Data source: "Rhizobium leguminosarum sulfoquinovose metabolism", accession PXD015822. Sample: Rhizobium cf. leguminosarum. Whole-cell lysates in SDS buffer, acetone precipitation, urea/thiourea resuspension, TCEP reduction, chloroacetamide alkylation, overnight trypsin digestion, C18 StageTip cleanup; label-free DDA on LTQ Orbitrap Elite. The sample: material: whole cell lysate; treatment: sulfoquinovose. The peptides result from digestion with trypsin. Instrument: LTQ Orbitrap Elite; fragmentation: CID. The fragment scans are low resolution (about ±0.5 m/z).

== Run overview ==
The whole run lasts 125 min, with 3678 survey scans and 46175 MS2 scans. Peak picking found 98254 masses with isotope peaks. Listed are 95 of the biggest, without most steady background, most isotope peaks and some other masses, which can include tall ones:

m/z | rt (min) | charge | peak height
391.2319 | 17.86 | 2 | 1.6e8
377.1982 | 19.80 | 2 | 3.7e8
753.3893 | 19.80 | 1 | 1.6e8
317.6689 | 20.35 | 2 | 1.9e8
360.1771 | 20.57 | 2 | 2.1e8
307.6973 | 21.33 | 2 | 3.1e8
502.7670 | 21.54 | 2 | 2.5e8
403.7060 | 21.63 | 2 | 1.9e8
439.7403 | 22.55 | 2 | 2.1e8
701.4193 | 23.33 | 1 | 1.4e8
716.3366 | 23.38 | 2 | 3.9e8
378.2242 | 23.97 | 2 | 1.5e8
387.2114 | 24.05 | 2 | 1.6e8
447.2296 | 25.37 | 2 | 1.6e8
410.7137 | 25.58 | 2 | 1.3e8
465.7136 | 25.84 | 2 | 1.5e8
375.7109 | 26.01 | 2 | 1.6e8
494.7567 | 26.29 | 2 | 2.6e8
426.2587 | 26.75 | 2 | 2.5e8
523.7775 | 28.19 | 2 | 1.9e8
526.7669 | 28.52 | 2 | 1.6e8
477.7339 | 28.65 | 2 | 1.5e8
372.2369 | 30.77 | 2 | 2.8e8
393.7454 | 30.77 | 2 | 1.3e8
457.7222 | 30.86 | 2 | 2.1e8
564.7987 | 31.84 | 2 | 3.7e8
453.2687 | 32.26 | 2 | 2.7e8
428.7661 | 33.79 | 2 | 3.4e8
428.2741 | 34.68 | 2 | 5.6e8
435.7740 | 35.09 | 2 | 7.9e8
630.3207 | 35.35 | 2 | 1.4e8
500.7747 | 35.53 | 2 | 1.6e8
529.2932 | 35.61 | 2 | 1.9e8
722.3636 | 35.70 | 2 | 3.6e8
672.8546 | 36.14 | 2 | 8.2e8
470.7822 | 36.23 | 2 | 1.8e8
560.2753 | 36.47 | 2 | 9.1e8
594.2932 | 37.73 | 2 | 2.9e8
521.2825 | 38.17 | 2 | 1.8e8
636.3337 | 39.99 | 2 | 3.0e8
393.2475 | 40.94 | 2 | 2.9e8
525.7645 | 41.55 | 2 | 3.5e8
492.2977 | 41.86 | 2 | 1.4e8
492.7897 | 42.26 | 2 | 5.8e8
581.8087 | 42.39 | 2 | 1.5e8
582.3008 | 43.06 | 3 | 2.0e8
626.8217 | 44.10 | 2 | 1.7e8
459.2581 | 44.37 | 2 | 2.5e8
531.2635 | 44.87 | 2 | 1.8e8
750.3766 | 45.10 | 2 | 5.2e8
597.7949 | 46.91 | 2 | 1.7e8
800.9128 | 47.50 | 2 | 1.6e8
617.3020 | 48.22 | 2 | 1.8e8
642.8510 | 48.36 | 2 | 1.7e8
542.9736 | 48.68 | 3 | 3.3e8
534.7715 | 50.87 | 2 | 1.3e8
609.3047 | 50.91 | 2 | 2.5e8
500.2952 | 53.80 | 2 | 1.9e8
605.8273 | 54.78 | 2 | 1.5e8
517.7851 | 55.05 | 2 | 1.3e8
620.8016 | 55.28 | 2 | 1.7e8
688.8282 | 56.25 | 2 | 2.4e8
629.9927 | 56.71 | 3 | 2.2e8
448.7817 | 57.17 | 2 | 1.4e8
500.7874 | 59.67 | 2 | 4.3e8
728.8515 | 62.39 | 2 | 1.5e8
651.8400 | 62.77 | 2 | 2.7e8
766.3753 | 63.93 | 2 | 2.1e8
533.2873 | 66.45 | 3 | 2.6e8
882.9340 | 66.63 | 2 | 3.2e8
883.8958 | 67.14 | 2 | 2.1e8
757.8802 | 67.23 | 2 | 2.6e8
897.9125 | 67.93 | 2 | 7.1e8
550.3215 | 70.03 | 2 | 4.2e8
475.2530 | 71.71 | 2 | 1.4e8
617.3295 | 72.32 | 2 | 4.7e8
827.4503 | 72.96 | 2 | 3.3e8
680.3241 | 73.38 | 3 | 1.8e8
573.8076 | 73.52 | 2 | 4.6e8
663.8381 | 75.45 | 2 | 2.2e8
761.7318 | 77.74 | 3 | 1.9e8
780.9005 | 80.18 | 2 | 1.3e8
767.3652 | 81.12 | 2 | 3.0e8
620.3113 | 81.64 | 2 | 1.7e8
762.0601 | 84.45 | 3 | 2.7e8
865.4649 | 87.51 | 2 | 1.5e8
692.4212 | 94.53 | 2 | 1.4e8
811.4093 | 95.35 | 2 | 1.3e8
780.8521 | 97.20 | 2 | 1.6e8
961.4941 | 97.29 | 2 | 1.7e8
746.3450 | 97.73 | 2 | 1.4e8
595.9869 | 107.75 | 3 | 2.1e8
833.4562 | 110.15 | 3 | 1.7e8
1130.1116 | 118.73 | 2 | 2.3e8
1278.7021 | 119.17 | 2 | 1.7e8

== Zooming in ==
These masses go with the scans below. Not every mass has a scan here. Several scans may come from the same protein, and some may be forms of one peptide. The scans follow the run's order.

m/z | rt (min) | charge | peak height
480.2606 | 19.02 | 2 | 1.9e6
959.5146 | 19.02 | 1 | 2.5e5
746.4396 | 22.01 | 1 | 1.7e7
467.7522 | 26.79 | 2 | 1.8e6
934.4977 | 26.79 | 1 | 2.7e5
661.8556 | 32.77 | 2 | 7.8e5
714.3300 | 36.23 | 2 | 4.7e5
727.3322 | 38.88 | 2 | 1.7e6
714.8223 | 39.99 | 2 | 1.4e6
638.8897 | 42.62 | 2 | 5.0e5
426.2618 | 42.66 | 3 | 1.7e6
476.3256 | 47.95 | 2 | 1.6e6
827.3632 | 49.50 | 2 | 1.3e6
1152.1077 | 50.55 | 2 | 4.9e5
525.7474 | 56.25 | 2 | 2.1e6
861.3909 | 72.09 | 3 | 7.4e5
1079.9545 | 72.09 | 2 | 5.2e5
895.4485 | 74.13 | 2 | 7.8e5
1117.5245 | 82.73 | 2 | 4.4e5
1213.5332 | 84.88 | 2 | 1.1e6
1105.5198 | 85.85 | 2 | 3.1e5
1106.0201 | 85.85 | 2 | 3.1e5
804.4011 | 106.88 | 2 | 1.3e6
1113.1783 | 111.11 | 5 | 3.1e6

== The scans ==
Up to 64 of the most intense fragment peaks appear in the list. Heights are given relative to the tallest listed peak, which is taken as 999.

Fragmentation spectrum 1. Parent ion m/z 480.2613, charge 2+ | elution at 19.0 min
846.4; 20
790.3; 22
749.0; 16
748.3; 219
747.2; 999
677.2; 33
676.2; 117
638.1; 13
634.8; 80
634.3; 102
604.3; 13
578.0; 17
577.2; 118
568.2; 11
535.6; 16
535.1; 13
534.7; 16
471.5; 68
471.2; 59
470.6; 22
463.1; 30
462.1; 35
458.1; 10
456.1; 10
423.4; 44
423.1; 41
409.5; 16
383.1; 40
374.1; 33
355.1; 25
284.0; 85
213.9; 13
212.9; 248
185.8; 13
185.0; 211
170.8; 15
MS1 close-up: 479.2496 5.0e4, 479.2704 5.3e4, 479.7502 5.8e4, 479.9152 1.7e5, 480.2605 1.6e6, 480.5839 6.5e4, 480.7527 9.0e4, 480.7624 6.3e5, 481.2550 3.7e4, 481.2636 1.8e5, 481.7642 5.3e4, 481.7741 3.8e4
Match: IVAVDNNSK
Confidence in the match: confident, 99%
Protein: Glycosyltransferase family 2 protein (ELI19_16255, A0ABD7PUW6, Rhizobium leguminosarum)
Peak annotations:
* 185.0 = a2
* 212.9 = b2
* 284.0 = b3
* 355.1 = a4
* 374.1 = y7²⁺
* 383.1 = b4
* 462.1 = y4
* 471.2 = precursor-H2O²⁺
* 577.2 = y5
* 578.0 = y5 iso1
* 676.2 = y6
* 677.2 = y6 iso1
* 747.2 = y7
* 748.3 = y7 iso1
* 846.4 = y8

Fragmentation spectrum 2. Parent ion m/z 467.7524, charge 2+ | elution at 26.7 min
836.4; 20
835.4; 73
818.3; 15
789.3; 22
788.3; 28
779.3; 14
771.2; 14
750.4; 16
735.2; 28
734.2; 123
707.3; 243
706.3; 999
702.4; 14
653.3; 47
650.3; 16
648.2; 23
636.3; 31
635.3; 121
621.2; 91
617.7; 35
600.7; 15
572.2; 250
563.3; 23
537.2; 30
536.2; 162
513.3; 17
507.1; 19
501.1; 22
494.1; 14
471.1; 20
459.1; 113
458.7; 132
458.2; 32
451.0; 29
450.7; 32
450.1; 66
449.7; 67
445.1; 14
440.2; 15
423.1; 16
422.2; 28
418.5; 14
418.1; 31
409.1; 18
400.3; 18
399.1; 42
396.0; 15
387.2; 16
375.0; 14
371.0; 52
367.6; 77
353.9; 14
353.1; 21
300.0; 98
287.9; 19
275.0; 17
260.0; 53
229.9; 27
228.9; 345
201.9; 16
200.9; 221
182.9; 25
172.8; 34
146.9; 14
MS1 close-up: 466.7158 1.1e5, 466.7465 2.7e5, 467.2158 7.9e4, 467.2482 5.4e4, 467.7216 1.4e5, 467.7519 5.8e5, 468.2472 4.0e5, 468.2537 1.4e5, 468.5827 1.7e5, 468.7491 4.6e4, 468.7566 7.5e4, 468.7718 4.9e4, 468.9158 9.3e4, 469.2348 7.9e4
Match: VEAVNFQK
Confidence in the match: confident, 99%
Protein: DUF922 domain-containing protein (HLI17_17255, A0A7Y2W686, Rhizobium laguerreae)
Peak annotations:
* 228.9 = b2
* 300.0 = b3
* 399.1 = b4
* 418.1 = y7²⁺
* 422.2 = y3
* 458.7 = precursor-H2O²⁺
* 536.2 = y4
* 537.2 = y4 iso1
* 635.3 = y5
* 636.3 = y5 iso1
* 706.3 = y6
* 707.3 = y6 iso1
* 788.3 = b7
* 835.4 = y7
* 836.4 = y7 iso1

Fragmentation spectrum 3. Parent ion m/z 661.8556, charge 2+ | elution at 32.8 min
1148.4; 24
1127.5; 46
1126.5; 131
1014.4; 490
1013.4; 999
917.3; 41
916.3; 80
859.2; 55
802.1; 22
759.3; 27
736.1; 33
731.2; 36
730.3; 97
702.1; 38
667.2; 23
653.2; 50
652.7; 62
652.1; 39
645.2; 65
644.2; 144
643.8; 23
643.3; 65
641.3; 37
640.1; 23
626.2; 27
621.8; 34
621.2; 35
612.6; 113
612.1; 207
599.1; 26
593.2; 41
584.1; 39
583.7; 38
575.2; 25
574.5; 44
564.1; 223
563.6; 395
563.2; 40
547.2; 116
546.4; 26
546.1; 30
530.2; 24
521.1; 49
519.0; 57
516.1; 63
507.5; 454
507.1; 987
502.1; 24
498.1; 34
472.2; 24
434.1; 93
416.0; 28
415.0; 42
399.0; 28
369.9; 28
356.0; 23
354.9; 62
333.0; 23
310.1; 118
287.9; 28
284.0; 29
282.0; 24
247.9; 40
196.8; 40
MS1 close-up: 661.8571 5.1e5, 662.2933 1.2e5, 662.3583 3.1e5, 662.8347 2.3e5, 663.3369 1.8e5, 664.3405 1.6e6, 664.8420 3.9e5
Match: VPLPGEAPQTSAR
Confidence in the match: confident, 99%
Protein: Cellulose biosynthesis protein BcsN (bcsN, A0A7Y2W4B9, Rhizobium laguerreae)
Peak annotations:
* 282.0 = a3
* 310.1 = b3
* 333.0 = y3
* 434.1 = y4
* 507.1 = y10²⁺
* 563.6 = y11²⁺
* 575.2 = b6-H2O
* 593.2 = b6
* 612.1 = y12²⁺
* 641.3 = y6-H2O
* 652.7 = precursor-H2O²⁺
* 730.3 = y7
* 731.2 = y7 iso1
* 859.2 = y8
* 916.3 = y9
* 917.3 = y9 iso1
* 1013.4 = y10
* 1014.4 = y10 iso1
* 1126.5 = y11
* 1127.5 = y11 iso1
* 1148.4 = b12

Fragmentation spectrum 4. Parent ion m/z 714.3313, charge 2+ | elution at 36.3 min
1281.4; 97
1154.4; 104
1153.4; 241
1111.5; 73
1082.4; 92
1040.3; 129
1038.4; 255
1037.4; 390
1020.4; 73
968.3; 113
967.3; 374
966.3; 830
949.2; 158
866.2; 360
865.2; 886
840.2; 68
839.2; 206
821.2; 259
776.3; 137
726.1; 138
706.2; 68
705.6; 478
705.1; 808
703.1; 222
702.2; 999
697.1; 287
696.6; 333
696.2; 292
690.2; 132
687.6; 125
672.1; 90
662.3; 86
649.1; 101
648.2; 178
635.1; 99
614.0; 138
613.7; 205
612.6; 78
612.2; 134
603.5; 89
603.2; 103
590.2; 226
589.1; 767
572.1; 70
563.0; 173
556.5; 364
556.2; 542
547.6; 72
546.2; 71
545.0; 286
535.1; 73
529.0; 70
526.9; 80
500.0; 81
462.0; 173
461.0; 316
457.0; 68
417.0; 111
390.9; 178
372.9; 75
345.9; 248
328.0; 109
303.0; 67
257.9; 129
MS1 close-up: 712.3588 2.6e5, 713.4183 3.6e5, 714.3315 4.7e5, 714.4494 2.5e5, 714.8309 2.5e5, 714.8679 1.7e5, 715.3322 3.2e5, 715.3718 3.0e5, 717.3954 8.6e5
Match: FGGEATYIQDNGR
Confidence in the match: confident, 99%
Protein: DUF922 domain-containing protein (HLI17_17255, A0A7Y2W686, Rhizobium laguerreae)
Peak annotations:
* 328.0 = y3-H2O
* 345.9 = y3
* 372.9 = b4-H2O
* 390.9 = b4
* 461.0 = y4
* 462.0 = b5
* 535.1 = a6
* 545.0 = b6-H2O
* 546.2 = b6-H2O iso1
* 563.0 = b6
* 572.1 = y5-NH3
* 589.1 = y5
* 590.2 = y5 iso1
* 612.2 = y11²⁺
* 702.2 = y6
* 703.1 = y6 iso1
* 705.1 = precursor-H2O²⁺
* 726.1 = b7
* 821.2 = b8-H2O
* 839.2 = b8
* 840.2 = b8 iso1
* 865.2 = y7
* 866.2 = y7 iso1
* 949.2 = b9-H2O or y8-NH3
* 966.3 = y8
* 1020.4 = y9-NH3
* 1037.4 = y9
* 1038.4 = y9 iso1
* 1082.4 = b10

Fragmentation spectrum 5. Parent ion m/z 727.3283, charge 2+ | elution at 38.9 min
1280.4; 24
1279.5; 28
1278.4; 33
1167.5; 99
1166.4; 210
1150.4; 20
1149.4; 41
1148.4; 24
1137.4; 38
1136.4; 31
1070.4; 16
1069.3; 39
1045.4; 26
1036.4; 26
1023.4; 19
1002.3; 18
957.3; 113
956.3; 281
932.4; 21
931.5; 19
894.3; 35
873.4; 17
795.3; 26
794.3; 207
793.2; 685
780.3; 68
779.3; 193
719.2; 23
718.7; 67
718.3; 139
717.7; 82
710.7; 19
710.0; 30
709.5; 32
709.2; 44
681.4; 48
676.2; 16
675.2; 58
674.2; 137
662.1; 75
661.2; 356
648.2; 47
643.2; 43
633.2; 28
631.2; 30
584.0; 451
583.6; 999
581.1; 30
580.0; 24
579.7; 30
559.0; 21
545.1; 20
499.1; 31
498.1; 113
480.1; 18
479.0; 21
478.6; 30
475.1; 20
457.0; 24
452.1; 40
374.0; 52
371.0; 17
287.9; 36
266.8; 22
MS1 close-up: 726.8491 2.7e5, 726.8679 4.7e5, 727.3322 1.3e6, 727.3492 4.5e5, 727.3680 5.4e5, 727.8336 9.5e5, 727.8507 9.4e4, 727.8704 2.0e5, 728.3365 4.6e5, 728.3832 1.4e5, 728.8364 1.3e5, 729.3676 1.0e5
Match: TGEPIYPDEGGYR
Confidence in the match: fairly confident, 90%
Protein: Cellulose biosynthesis protein BcsN (bcsN, A0A7Y2W4B9, Rhizobium laguerreae)
Peak annotations:
* 287.9 = b3
* 452.1 = y4
* 478.6 = y8²⁺
* 498.1 = b5
* 499.1 = b5 iso1
* 581.1 = y5
* 583.6 = y10²⁺
* 633.2 = a6
* 643.2 = b6-H2O
* 648.2 = y11²⁺
* 661.2 = b6
* 662.1 = b6 iso1
* 718.3 = precursor-H2O²⁺
* 793.2 = y7
* 794.3 = y7 iso1
* 873.4 = b8
* 956.3 = y8
* 957.3 = y8 iso1
* 1002.3 = b9
* 1069.3 = y9
* 1070.4 = y9 iso1
* 1148.4 = y10-H2O
* 1149.4 = y10-NH3
* 1150.4 = y10-NH3 iso1
* 1166.4 = y10
* 1167.5 = y10 iso1
* 1278.4 = y11-NH3
* 1279.5 = b12
* 1280.4 = b12 iso1

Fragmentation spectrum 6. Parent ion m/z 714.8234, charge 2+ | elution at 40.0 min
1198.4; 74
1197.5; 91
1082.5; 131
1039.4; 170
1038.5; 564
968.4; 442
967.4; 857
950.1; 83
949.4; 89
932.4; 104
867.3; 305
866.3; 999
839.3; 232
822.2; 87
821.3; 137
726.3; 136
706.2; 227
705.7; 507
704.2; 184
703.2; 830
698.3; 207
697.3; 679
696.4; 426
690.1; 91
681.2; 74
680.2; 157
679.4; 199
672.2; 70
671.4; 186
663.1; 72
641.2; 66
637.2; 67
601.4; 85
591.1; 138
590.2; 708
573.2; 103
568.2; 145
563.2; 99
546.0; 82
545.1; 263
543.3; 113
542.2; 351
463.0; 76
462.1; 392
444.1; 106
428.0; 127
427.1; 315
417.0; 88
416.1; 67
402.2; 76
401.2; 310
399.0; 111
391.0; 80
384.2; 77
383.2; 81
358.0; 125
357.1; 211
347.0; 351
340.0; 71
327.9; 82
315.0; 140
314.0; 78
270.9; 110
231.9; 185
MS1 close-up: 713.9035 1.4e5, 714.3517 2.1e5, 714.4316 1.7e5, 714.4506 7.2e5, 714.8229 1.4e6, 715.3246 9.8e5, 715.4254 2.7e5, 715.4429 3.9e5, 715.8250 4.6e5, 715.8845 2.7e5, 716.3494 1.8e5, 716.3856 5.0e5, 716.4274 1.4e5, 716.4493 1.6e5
Against scan 4, this peptide measures about 0.98 Da heavier. The peaks in common include that scan's b4, b6, b7, b8 and b10.
Match: FGGEATYIQDN(deam)GR
Confidence in the match: confident, 98%
Protein: DUF922 domain-containing protein (HLI17_17255, A0A7Y2W686, Rhizobium laguerreae)
Peak annotations:
* 231.9 = y2
* 347.0 = y3
* 391.0 = b4
* 444.1 = b5-H2O or y4-H2O
* 462.1 = y4 or b5
* 545.1 = b6-H2O
* 546.0 = b6-H2O iso1
* 563.2 = b6
* 573.2 = y5-NH3
* 590.2 = y5
* 591.1 = y5 iso1
* 641.2 = y12²⁺
* 703.2 = y6
* 704.2 = y6 iso1
* 705.7 = precursor-H2O²⁺
* 726.3 = b7
* 821.3 = b8-H2O
* 822.2 = b8-H2O iso1
* 839.3 = b8
* 866.3 = y7
* 867.3 = y7 iso1
* 949.4 = b9-H2O or y8-H2O
* 967.4 = y8
* 968.4 = y8 iso1
* 1038.5 = y9
* 1039.4 = y9 iso1
* 1082.5 = b10
* 1197.5 = b11
* 1198.4 = b11 iso1

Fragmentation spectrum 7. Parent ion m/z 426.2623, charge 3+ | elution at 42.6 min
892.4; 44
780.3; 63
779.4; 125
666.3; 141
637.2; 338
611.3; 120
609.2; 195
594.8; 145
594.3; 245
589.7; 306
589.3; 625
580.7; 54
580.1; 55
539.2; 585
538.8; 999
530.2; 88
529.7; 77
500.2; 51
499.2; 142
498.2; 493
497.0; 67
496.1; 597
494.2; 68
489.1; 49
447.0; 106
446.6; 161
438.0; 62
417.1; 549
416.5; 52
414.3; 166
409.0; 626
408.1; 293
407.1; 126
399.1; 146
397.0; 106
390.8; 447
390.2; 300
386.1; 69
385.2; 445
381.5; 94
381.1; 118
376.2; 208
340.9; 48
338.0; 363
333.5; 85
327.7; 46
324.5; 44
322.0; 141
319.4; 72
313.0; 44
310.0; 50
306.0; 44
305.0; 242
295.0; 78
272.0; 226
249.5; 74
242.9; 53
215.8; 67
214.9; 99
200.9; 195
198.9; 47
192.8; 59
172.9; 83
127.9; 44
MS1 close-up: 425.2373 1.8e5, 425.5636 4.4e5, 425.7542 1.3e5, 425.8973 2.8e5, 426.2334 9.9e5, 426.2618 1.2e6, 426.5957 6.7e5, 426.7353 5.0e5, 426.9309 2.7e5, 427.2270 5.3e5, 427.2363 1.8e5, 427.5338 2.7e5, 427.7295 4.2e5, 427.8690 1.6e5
Match: VTVHTQIILPR
Confidence in the match: confident, 99%
Protein: DUF922 domain-containing protein (HLI17_17255, A0A7Y2W686, Rhizobium laguerreae)
Peak annotations:
* 172.9 = a2
* 200.9 = b2
* 272.0 = y2
* 333.5 = b6²⁺
* 381.1 = b7-H2O²⁺
* 385.2 = y3
* 386.1 = y3 iso1
* 390.2 = b7²⁺
* 446.6 = b8²⁺
* 498.2 = y4
* 499.2 = y4 iso1
* 538.8 = y9²⁺
* 589.3 = y10²⁺
* 594.3 = y5-NH3
* 611.3 = y5
* 666.3 = b6
* 779.4 = b7
* 780.3 = b7 iso1
* 892.4 = b8

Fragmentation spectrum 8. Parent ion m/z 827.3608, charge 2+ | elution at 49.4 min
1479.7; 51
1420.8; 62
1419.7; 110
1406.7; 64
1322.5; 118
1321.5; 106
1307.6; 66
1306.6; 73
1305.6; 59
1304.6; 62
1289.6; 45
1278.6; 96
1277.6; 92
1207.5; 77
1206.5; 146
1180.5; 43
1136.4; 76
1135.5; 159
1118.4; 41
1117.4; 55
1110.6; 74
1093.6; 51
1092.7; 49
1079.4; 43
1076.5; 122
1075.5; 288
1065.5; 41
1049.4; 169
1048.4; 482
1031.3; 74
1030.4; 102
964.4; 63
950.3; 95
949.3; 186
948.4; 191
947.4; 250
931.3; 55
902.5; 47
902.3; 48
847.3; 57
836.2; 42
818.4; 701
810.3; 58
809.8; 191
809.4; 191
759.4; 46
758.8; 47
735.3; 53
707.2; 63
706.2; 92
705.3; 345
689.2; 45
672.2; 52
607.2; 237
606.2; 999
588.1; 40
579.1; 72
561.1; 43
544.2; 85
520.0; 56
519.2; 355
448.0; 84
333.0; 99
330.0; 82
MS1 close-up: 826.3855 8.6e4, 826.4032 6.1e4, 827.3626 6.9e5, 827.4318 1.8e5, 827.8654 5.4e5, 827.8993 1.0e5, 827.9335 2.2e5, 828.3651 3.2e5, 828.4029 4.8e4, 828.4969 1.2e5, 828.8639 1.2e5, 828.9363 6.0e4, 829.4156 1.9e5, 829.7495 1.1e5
Match: SC(cam)EAMQELVSGESAR
Confidence in the match: confident, 99%
Protein: DUF922 domain-containing protein (HLI17_17255, A0A7Y2W686, Rhizobium laguerreae)
Peak annotations:
* 333.0 = y3
* 448.0 = b4
* 519.2 = y5
* 520.0 = y5 iso1
* 561.1 = b5-H2O
* 579.1 = b5
* 606.2 = y6
* 607.2 = y6 iso1
* 689.2 = b6-H2O
* 705.3 = y7
* 706.2 = y7 iso1
* 707.2 = b6
* 836.2 = b7
* 931.3 = b8-H2O
* 947.4 = y9
* 948.4 = y9 iso1
* 1030.4 = b9-H2O
* 1048.4 = b9
* 1049.4 = b9 iso1
* 1075.5 = y10
* 1076.5 = y10 iso1
* 1117.4 = b10-H2O
* 1135.5 = b10
* 1136.4 = b10 iso1
* 1206.5 = y11
* 1207.5 = y11 iso1
* 1277.6 = y12
* 1304.6 = b12-NH3
* 1305.6 = b12-NH3 iso1
* 1321.5 = b12
* 1406.7 = y13
* 1479.7 = b14

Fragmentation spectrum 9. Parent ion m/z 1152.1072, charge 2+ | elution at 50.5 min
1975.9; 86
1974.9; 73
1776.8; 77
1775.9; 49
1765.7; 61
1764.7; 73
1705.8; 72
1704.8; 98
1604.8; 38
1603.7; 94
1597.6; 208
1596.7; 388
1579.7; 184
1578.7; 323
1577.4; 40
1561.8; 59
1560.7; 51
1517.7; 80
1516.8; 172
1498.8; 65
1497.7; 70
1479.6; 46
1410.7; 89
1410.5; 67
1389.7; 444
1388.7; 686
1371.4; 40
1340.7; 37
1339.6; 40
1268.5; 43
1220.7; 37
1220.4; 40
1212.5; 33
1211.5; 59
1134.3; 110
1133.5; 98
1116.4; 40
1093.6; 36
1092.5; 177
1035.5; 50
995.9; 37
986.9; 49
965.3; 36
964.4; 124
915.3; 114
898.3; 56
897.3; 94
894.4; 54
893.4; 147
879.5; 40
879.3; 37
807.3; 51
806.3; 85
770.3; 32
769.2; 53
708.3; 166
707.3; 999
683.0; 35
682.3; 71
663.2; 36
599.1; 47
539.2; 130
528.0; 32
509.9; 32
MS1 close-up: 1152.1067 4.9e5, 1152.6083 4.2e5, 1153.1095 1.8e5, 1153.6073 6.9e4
Match: AAAVGSAATSQPAQGAASVPAPIGPR
Confidence in the match: confident, 99%
Protein: Cellulose biosynthesis protein BcsN (bcsN, A0A7Y2W4B9, Rhizobium laguerreae)
Peak annotations:
* 539.2 = y5
* 599.1 = b8
* 682.3 = b9-H2O
* 707.3 = y7
* 708.3 = y7 iso1
* 769.2 = b10-H2O
* 806.3 = y8
* 807.3 = y8 iso1
* 893.4 = y9
* 894.4 = y9 iso1
* 897.3 = b11-H2O
* 915.3 = b11
* 964.4 = y10
* 965.3 = y10 iso1
* 986.9 = y22-H2O²⁺
* 995.9 = y22²⁺
* 1035.5 = y11
* 1092.5 = y12
* 1093.6 = y12 iso1
* 1116.4 = y25²⁺
* 1211.5 = b14
* 1212.5 = b14 iso1
* 1220.4 = y13
* 1268.5 = b15
* 1339.6 = b16
* 1340.7 = b16 iso1
* 1388.7 = y15
* 1389.7 = y15 iso1
* 1410.7 = b17
* 1479.6 = b18-H2O
* 1497.7 = b18
* 1516.8 = y16
* 1517.7 = y16 iso1
* 1578.7 = b19-H2O
* 1596.7 = b19
* 1597.6 = b19 iso1
* 1603.7 = y17
* 1604.8 = y17 iso1
* 1704.8 = y18
* 1705.8 = y18 iso1
* 1764.7 = b21
* 1765.7 = b21 iso1
* 1775.9 = y19
* 1974.9 = b23
* 1975.9 = b23 iso1

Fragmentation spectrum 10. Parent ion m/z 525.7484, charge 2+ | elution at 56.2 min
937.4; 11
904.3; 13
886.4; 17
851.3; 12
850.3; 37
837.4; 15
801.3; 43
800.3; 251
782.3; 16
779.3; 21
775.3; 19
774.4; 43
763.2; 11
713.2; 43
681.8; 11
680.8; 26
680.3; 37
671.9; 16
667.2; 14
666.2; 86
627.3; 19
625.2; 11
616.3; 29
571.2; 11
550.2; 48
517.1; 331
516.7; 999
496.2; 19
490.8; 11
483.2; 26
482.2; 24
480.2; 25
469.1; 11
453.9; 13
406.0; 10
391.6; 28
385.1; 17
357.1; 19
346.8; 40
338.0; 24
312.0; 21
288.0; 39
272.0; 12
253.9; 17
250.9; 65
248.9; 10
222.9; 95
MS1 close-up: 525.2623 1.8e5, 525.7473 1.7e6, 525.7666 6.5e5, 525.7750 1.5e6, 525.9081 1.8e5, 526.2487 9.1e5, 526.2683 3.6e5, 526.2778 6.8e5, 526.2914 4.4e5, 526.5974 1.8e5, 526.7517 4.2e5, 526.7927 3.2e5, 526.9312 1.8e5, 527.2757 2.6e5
Match: SYSYFDIR
Confidence in the match: confident, 98%
Protein: DUF922 domain-containing protein (HLI17_17255, A0A7Y2W686, Rhizobium laguerreae)
Peak annotations:
* 222.9 = a2
* 250.9 = b2
* 288.0 = y2
* 338.0 = b3
* 391.6 = y6-H2O²⁺
* 482.2 = y7²⁺
* 483.2 = b4-H2O
* 516.7 = precursor-H2O²⁺
* 550.2 = y4
* 713.2 = y5
* 800.3 = y6
* 801.3 = y6 iso1

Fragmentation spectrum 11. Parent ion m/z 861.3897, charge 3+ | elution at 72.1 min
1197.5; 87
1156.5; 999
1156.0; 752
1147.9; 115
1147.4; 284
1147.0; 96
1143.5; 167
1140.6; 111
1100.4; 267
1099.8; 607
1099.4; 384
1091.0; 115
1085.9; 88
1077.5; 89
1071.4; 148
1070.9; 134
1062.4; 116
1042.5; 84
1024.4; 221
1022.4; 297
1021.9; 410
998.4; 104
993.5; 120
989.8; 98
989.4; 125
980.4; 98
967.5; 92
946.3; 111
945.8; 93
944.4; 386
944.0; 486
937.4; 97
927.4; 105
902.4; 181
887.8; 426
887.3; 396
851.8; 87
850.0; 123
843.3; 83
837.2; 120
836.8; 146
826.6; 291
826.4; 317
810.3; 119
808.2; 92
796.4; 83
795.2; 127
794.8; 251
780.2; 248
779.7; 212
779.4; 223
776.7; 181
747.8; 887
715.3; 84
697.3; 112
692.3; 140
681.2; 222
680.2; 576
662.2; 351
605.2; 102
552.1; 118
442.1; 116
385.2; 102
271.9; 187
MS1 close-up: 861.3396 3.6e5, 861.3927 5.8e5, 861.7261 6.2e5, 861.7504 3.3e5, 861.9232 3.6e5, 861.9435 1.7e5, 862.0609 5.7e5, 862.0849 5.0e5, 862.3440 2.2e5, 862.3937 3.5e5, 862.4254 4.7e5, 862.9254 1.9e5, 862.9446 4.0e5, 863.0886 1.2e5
Match: RVGEDEFGNVYYEGGMSSYGLPR
Confidence in the match: confident, 99%
Protein: NADH dehydrogenase (BA011_06005, A0A1B1C6H6, Rhizobium leguminosarum)
Peak annotations:
* 271.9 = y2
* 385.2 = y3
* 442.1 = b4 or y4
* 552.1 = b10²⁺
* 605.2 = y5
* 692.3 = y6
* 715.3 = b12²⁺
* 779.4 = y7
* 808.2 = b14²⁺
* 836.8 = b15²⁺
* 902.4 = b16²⁺
* 946.3 = b17²⁺
* 967.5 = y9
* 989.4 = b18²⁺
* 1024.4 = y10
* 1070.9 = b19²⁺ or y19²⁺
* 1099.8 = b20²⁺
* 1156.0 = b21²⁺

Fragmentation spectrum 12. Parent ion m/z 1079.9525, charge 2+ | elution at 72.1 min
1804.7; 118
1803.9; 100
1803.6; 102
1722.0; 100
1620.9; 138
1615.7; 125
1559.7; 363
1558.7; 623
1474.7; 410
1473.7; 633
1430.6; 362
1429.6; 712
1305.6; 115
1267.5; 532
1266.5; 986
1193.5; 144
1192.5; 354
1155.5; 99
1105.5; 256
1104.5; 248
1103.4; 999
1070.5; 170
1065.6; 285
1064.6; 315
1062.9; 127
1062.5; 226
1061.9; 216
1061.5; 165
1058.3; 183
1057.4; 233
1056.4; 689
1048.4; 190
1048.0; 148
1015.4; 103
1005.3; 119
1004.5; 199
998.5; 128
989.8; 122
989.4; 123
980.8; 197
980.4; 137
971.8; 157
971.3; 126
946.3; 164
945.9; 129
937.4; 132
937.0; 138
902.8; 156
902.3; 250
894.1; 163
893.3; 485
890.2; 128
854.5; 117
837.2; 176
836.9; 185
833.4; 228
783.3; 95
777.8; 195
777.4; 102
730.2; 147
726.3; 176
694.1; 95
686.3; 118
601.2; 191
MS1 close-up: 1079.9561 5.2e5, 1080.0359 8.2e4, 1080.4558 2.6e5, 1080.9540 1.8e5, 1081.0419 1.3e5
Relative to scan 11, this peptide measures about 423.26 Da lighter. The two peak together, so the shorter may have broken off the longer in the ion source. The peaks in common include scan 11's b15²⁺, b17²⁺ and b18²⁺. Shifted by that mass: that scan's y10 to 601.2 (y6 here).
Match: RVGEDEFGNVYYEGGMSSY
Confidence in the match: confident, 99%
Protein: NADH dehydrogenase (BA011_06005, A0A1B1C6H6, Rhizobium leguminosarum)
Peak annotations:
* 601.2 = y6
* 686.3 = b6
* 730.2 = y7
* 833.4 = b7
* 836.9 = b15²⁺
* 890.2 = b8
* 893.3 = y8
* 894.1 = y8 iso1
* 945.9 = b17²⁺
* 989.4 = b18²⁺
* 1004.5 = b9
* 1056.4 = y9
* 1057.4 = y9 iso1
* 1103.4 = b10
* 1104.5 = b10 iso1
* 1155.5 = y10
* 1266.5 = b11
* 1267.5 = b11 iso1
* 1429.6 = b12
* 1430.6 = b12 iso1
* 1473.7 = y13
* 1474.7 = y13 iso1
* 1558.7 = b13
* 1559.7 = b13 iso1
* 1615.7 = b14
* 1803.6 = b16

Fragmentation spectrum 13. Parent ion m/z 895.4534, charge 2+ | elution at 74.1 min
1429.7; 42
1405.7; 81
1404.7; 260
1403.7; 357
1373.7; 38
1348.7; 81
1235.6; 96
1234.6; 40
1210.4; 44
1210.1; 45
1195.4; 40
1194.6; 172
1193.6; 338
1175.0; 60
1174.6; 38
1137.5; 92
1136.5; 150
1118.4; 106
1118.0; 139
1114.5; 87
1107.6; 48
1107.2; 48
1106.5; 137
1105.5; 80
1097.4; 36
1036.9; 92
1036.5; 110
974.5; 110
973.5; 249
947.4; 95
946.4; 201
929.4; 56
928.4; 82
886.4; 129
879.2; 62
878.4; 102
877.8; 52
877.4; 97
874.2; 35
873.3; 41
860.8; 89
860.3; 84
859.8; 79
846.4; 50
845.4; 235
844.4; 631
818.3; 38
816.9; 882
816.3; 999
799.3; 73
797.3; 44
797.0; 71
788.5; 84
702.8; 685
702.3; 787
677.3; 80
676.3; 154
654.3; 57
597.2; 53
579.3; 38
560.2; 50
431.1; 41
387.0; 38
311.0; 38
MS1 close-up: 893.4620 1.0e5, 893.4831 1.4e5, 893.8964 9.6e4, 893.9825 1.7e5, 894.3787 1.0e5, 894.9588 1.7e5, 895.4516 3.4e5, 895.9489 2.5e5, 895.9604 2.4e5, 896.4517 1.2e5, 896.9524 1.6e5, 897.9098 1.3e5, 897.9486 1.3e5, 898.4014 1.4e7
Match: ASPMPIGYEPAPAFVSR
Confidence in the match: confident, 99%
Protein: Cellulose biosynthesis protein BcsN (bcsN, A0A7Y2W4B9, Rhizobium laguerreae)
Peak annotations:
* 387.0 = b4
* 597.2 = b6
* 654.3 = b7
* 676.3 = y6
* 677.3 = y6 iso1
* 702.3 = y13²⁺
* 799.3 = b8-H2O
* 816.3 = y15²⁺
* 844.4 = y8
* 845.4 = y8 iso1
* 859.8 = y16²⁺
* 886.4 = precursor-H2O²⁺
* 928.4 = b9-H2O
* 946.4 = b9
* 947.4 = b9 iso1
* 973.5 = y9
* 974.5 = y9 iso1
* 1114.5 = b11
* 1118.4 = y10-H2O
* 1136.5 = y10
* 1137.5 = y10 iso1
* 1193.6 = y11
* 1194.6 = y11 iso1
* 1403.7 = y13
* 1404.7 = y13 iso1
* 1429.7 = b14

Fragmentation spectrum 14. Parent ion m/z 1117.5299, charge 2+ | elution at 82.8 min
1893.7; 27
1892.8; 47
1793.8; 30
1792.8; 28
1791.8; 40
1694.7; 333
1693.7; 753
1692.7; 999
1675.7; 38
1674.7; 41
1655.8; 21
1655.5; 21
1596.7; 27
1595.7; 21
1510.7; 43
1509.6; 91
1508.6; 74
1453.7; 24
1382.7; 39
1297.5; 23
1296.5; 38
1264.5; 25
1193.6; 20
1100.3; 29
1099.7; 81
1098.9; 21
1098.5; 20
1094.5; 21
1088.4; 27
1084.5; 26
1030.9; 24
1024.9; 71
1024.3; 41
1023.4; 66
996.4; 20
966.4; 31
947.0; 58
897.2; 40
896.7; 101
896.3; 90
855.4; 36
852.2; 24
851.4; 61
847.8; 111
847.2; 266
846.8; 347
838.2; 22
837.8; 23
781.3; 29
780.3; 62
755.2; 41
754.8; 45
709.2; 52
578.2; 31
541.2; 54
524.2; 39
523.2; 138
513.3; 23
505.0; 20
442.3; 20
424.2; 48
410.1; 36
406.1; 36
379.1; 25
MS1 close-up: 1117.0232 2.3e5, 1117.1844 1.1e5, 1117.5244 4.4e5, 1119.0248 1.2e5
Match: AIGVTVPSPDC(cam)IGDAAMTAAC(cam)R isolated at M+1
Confidence in the match: confident, 99%
Protein: Cellulose biosynthesis protein BcsN (bcsN, A0A7Y2W4B9, Rhizobium laguerreae)
Peak annotations:
* 406.1 = y3
* 424.2 = b5-H2O
* 442.3 = b5
* 513.3 = a6
* 523.2 = b6-H2O
* 524.2 = b6-H2O iso1
* 541.2 = b6
* 578.2 = y5
* 709.2 = y6
* 754.8 = y14²⁺
* 780.3 = y7
* 781.3 = y7 iso1
* 837.8 = y16-H2O²⁺
* 846.8 = y16²⁺
* 851.4 = y8
* 852.2 = y8 iso1
* 896.7 = y17²⁺
* 947.0 = y18²⁺
* 966.4 = y9
* 996.4 = y19²⁺
* 1023.4 = y10
* 1024.3 = y10 iso1
* 1024.9 = y20²⁺
* 1193.6 = b12-NH3
* 1296.5 = y12
* 1297.5 = y12 iso1
* 1382.7 = b14
* 1453.7 = b15
* 1508.6 = y14
* 1595.7 = y15
* 1655.8 = b17
* 1674.7 = y16-H2O
* 1692.7 = y16
* 1693.7 = y16 iso1
* 1791.8 = y17
* 1792.8 = y17 iso1
* 1892.8 = y18
* 1893.7 = y18 iso1

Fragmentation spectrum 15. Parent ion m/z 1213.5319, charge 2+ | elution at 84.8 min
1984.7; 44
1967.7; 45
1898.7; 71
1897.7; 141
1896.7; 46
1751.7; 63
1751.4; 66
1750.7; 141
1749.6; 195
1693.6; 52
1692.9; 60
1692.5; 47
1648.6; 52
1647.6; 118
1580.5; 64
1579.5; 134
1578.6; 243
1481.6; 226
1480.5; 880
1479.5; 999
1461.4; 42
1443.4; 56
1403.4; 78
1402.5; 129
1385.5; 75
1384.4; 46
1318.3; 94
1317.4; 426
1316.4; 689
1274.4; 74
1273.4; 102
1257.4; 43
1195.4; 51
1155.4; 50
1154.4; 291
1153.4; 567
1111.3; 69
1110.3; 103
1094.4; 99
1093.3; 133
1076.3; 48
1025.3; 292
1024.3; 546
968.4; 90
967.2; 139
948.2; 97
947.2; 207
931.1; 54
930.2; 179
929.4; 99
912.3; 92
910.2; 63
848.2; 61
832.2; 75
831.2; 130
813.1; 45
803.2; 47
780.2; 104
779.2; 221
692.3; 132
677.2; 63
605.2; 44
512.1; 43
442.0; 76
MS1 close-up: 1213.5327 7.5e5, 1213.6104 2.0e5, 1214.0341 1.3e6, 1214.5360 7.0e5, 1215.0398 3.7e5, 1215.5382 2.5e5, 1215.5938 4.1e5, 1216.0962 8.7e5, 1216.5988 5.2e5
Relative to scan 11, the neutral mass is about 156.10 Da lighter. Recurring here: scan 11's y5, y6, y7, y9 and y10.
Match: VGEDEFGNVYYEGGMSSYGLPR
Confidence in the match: confident, 99%
Protein: NADH dehydrogenase (BA011_06005, A0A1B1C6H6, Rhizobium leguminosarum)
Peak annotations:
* 442.0 = y4
* 512.1 = b5-H2O
* 605.2 = y5
* 677.2 = b6
* 692.3 = y6
* 779.2 = y7
* 780.2 = y7 iso1
* 831.2 = b8-NH3
* 832.2 = b8-NH3 iso1
* 848.2 = b8
* 910.2 = y8
* 929.4 = b9-H2O
* 930.2 = b9-NH3
* 931.1 = b9-NH3 iso1
* 947.2 = b9
* 948.2 = b9 iso1
* 967.2 = y9
* 968.4 = y9 iso1
* 1024.3 = y10
* 1025.3 = y10 iso1
* 1093.3 = b10-NH3
* 1094.4 = b10-NH3 iso1
* 1110.3 = b10
* 1111.3 = b10 iso1
* 1153.4 = y11
* 1154.4 = y11 iso1
* 1273.4 = b11
* 1274.4 = b11 iso1
* 1316.4 = y12
* 1317.4 = y12 iso1
* 1384.4 = b12-H2O
* 1402.5 = b12
* 1403.4 = b12 iso1
* 1461.4 = y13-H2O
* 1479.5 = y13
* 1480.5 = y13 iso1
* 1578.6 = y14
* 1579.5 = y14 iso1
* 1647.6 = b15
* 1648.6 = b15 iso1
* 1692.5 = y15
* 1749.6 = y16
* 1750.7 = y16 iso1
* 1896.7 = y17
* 1967.7 = b18-NH3
* 1984.7 = b18

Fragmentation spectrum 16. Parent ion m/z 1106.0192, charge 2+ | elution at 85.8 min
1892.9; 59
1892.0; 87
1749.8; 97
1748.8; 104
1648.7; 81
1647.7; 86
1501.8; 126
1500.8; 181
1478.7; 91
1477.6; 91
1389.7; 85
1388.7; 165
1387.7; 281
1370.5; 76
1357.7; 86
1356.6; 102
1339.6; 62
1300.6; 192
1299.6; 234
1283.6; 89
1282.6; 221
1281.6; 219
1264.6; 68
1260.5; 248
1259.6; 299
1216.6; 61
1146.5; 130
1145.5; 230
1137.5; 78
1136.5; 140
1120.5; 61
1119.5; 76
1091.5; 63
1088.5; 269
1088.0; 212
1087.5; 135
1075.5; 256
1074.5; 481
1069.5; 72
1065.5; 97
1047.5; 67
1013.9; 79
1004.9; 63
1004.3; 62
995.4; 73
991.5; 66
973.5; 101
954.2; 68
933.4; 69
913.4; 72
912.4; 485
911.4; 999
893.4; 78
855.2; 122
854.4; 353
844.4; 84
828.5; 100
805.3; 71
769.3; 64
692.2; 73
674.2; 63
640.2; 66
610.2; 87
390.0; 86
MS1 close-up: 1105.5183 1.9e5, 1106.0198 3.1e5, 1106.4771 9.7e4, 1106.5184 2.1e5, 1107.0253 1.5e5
Match: MATSATFLQNAYGPFGYASGR isolated at M+1
Confidence in the match: confident, 99%
Protein: Cellulose biosynthesis protein BcsN (bcsN, A0A7Y2W4B9, Rhizobium laguerreae)
Peak annotations:
* 610.2 = y6
* 692.2 = b7-H2O
* 805.3 = b8-H2O
* 854.4 = y8
* 855.2 = y8 iso1
* 893.4 = y9-H2O
* 911.4 = y9
* 912.4 = y9 iso1
* 933.4 = b9-H2O
* 995.4 = y19-H2O²⁺
* 1004.9 = y19²⁺
* 1047.5 = b10-H2O
* 1065.5 = b10
* 1074.5 = y10
* 1075.5 = y10 iso1
* 1119.5 = b11-NH3
* 1120.5 = b11-NH3 iso1
* 1136.5 = b11
* 1137.5 = b11 iso1
* 1145.5 = y11
* 1146.5 = y11 iso1
* 1259.6 = y12
* 1260.5 = y12 iso1
* 1281.6 = b12-H2O
* 1282.6 = b12-NH3
* 1283.6 = b12-NH3 iso1
* 1299.6 = b12
* 1300.6 = b12 iso1
* 1339.6 = b13-NH3
* 1356.6 = b13
* 1357.7 = b13 iso1
* 1370.5 = y13-NH3
* 1387.7 = y13
* 1388.7 = y13 iso1
* 1500.8 = y14
* 1501.8 = y14 iso1
* 1647.7 = y15
* 1648.7 = y15 iso1
* 1748.8 = y16
* 1749.8 = y16 iso1
* 1892.0 = b18
* 1892.9 = b18 iso1

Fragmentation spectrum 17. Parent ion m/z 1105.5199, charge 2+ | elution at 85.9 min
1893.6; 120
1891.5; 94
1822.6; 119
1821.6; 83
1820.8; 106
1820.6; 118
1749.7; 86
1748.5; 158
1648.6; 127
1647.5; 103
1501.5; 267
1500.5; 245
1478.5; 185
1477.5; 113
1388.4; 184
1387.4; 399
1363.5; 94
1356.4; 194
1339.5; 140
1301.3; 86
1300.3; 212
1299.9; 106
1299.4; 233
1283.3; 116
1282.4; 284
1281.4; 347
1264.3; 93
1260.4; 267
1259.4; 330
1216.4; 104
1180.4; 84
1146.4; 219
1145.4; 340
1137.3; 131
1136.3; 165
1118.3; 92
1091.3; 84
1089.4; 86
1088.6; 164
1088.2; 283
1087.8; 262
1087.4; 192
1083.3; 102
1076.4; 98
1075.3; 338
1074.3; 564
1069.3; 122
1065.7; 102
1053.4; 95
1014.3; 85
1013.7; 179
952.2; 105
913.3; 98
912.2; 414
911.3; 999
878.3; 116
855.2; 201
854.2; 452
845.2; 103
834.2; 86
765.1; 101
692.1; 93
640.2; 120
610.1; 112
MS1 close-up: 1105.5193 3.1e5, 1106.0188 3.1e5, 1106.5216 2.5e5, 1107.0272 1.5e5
Match: MATSATFLQNAYGPFGYASGR
Confidence in the match: confident, 99%
Protein: Cellulose biosynthesis protein BcsN (bcsN, A0A7Y2W4B9, Rhizobium laguerreae)
Peak annotations:
* 610.1 = y6
* 692.1 = b7-H2O
* 854.2 = y8
* 855.2 = y8 iso1
* 911.3 = y9
* 912.2 = y9 iso1
* 1074.3 = y10
* 1075.3 = y10 iso1
* 1118.3 = b11-H2O
* 1136.3 = b11
* 1137.3 = b11 iso1
* 1145.4 = y11
* 1146.4 = y11 iso1
* 1259.4 = y12
* 1260.4 = y12 iso1
* 1281.4 = b12-H2O
* 1299.4 = b12
* 1339.5 = b13-NH3
* 1356.4 = b13
* 1387.4 = y13
* 1388.4 = y13 iso1
* 1500.5 = y14
* 1501.5 = y14 iso1
* 1647.5 = y15
* 1648.6 = y15 iso1
* 1820.6 = b17

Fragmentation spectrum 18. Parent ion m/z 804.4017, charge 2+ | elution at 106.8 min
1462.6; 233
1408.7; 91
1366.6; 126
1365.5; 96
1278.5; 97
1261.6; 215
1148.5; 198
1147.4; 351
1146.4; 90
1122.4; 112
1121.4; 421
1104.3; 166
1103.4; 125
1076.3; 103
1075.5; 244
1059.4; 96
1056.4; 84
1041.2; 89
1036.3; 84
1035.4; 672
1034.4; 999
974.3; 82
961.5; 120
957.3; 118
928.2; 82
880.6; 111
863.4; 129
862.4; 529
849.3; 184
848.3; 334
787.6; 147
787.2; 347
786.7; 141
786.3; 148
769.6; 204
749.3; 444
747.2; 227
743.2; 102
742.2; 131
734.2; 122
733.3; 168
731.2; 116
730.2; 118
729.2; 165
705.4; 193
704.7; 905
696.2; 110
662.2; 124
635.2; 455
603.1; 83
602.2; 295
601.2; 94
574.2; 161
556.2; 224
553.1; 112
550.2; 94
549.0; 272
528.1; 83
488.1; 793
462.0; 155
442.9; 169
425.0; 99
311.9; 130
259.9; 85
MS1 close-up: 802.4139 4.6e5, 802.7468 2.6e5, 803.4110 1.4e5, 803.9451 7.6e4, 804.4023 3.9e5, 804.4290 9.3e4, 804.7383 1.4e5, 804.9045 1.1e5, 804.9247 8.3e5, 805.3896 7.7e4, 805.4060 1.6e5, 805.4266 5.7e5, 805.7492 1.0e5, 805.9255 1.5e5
Match: ELSMIWDALSSDIK
Confidence in the match: confident, 99%
Protein: DUF922 domain-containing protein (HLI17_17255, A0A7Y2W686, Rhizobium laguerreae)
Peak annotations:
* 311.9 = b3-H2O
* 462.0 = y4
* 549.0 = y5
* 550.2 = y5 iso1
* 556.2 = b5-H2O
* 574.2 = b5
* 662.2 = y6
* 733.3 = y7
* 742.2 = b6-H2O
* 848.3 = y8
* 849.3 = y8 iso1
* 928.2 = b8-H2O
* 1034.4 = y9
* 1035.4 = y9 iso1
* 1059.4 = b9
* 1146.4 = b10
* 1147.4 = y10
* 1148.5 = y10 iso1
* 1278.5 = y11
* 1365.5 = y12

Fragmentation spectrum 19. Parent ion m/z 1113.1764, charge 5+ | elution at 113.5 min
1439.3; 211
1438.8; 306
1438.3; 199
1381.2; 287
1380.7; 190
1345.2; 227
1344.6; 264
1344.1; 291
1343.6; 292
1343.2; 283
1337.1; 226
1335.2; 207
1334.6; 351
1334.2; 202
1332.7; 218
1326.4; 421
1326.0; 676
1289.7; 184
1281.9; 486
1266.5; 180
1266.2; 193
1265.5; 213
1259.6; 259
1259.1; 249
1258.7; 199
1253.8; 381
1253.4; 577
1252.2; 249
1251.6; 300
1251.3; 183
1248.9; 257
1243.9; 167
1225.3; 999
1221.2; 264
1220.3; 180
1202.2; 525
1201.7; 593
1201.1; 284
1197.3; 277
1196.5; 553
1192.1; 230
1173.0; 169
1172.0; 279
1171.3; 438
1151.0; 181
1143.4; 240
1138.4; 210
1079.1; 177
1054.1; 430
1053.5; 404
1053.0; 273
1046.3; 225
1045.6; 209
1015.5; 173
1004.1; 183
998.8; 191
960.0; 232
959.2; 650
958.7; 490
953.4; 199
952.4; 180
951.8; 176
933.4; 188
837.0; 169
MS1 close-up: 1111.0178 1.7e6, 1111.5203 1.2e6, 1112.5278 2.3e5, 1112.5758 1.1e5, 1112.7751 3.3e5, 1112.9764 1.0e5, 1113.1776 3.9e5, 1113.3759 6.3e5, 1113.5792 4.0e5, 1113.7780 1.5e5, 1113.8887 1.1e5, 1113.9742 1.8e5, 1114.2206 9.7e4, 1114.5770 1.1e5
Match: no reliable match

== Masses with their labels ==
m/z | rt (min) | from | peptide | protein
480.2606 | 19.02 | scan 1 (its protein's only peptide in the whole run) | IVAVDNNSK | Glycosyltransferase family 2 protein (A0ABD7PUW6) (rests on one peptide)
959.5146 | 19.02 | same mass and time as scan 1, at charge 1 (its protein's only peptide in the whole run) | IVAVDNNSK | Glycosyltransferase family 2 protein (A0ABD7PUW6) (rests on one peptide)
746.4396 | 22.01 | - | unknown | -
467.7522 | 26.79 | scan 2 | VEAVNFQK | DUF922 domain-containing protein (A0A7Y2W686)
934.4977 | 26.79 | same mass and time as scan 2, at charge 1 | VEAVNFQK | DUF922 domain-containing protein (A0A7Y2W686)
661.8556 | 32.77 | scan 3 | VPLPGEAPQTSAR | bcsN
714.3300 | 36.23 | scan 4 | FGGEATYIQDNGR | DUF922 domain-containing protein (A0A7Y2W686)
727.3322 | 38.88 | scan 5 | TGEPIYPDEGGYR | bcsN
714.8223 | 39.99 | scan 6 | FGGEATYIQDN(deam)GR | DUF922 domain-containing protein (A0A7Y2W686)
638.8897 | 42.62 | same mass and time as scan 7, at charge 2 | VTVHTQIILPR | DUF922 domain-containing protein (A0A7Y2W686)
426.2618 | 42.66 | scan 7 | VTVHTQIILPR | DUF922 domain-containing protein (A0A7Y2W686)
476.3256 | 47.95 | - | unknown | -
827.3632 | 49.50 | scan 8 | SC(cam)EAMQELVSGESAR | DUF922 domain-containing protein (A0A7Y2W686)
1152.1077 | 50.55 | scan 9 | AAAVGSAATSQPAQGAASVPAPIGPR | bcsN
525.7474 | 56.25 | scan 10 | SYSYFDIR | DUF922 domain-containing protein (A0A7Y2W686)
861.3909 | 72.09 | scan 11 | RVGEDEFGNVYYEGGMSSYGLPR | NADH dehydrogenase (A0A1B1C6H6)
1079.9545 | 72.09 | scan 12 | RVGEDEFGNVYYEGGMSSY | NADH dehydrogenase (A0A1B1C6H6)
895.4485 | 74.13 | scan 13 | ASPMPIGYEPAPAFVSR | bcsN
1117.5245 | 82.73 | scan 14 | AIGVTVPSPDC(cam)IGDAAMTAAC(cam)R isolated at M+1 | bcsN
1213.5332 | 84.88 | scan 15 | VGEDEFGNVYYEGGMSSYGLPR | NADH dehydrogenase (A0A1B1C6H6)
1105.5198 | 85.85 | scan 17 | MATSATFLQNAYGPFGYASGR | bcsN
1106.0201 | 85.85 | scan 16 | MATSATFLQNAYGPFGYASGR isolated at M+1 | bcsN
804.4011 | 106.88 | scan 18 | ELSMIWDALSSDIK | DUF922 domain-containing protein (A0A7Y2W686)
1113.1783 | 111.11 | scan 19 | unknown | -

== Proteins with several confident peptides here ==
- Scans 2, 4, 6, 7, 8, 10 and 18: 6 peptides of DUF922 domain-containing protein (HLI17_17255, A0A7Y2W686, Rhizobium laguerreae). These scans cover residues 33-40, 73-85, 93-103, 113-126, 155-169 and 184-191 of its 208 residues.
- Scans 3, 5, 9, 13, 14, 16 and 17: 6 peptides of Cellulose biosynthesis protein BcsN (bcsN, A0A7Y2W4B9, Rhizobium laguerreae). These scans cover residues 120-140, 220-249, 252-290 and 304-325 of its 326 residues.
- Scans 11, 12 and 15: 3 peptides of NADH dehydrogenase (BA011_06005, A0A1B1C6H6, Rhizobium leguminosarum). These scans cover residues 29-51 of its 132 residues.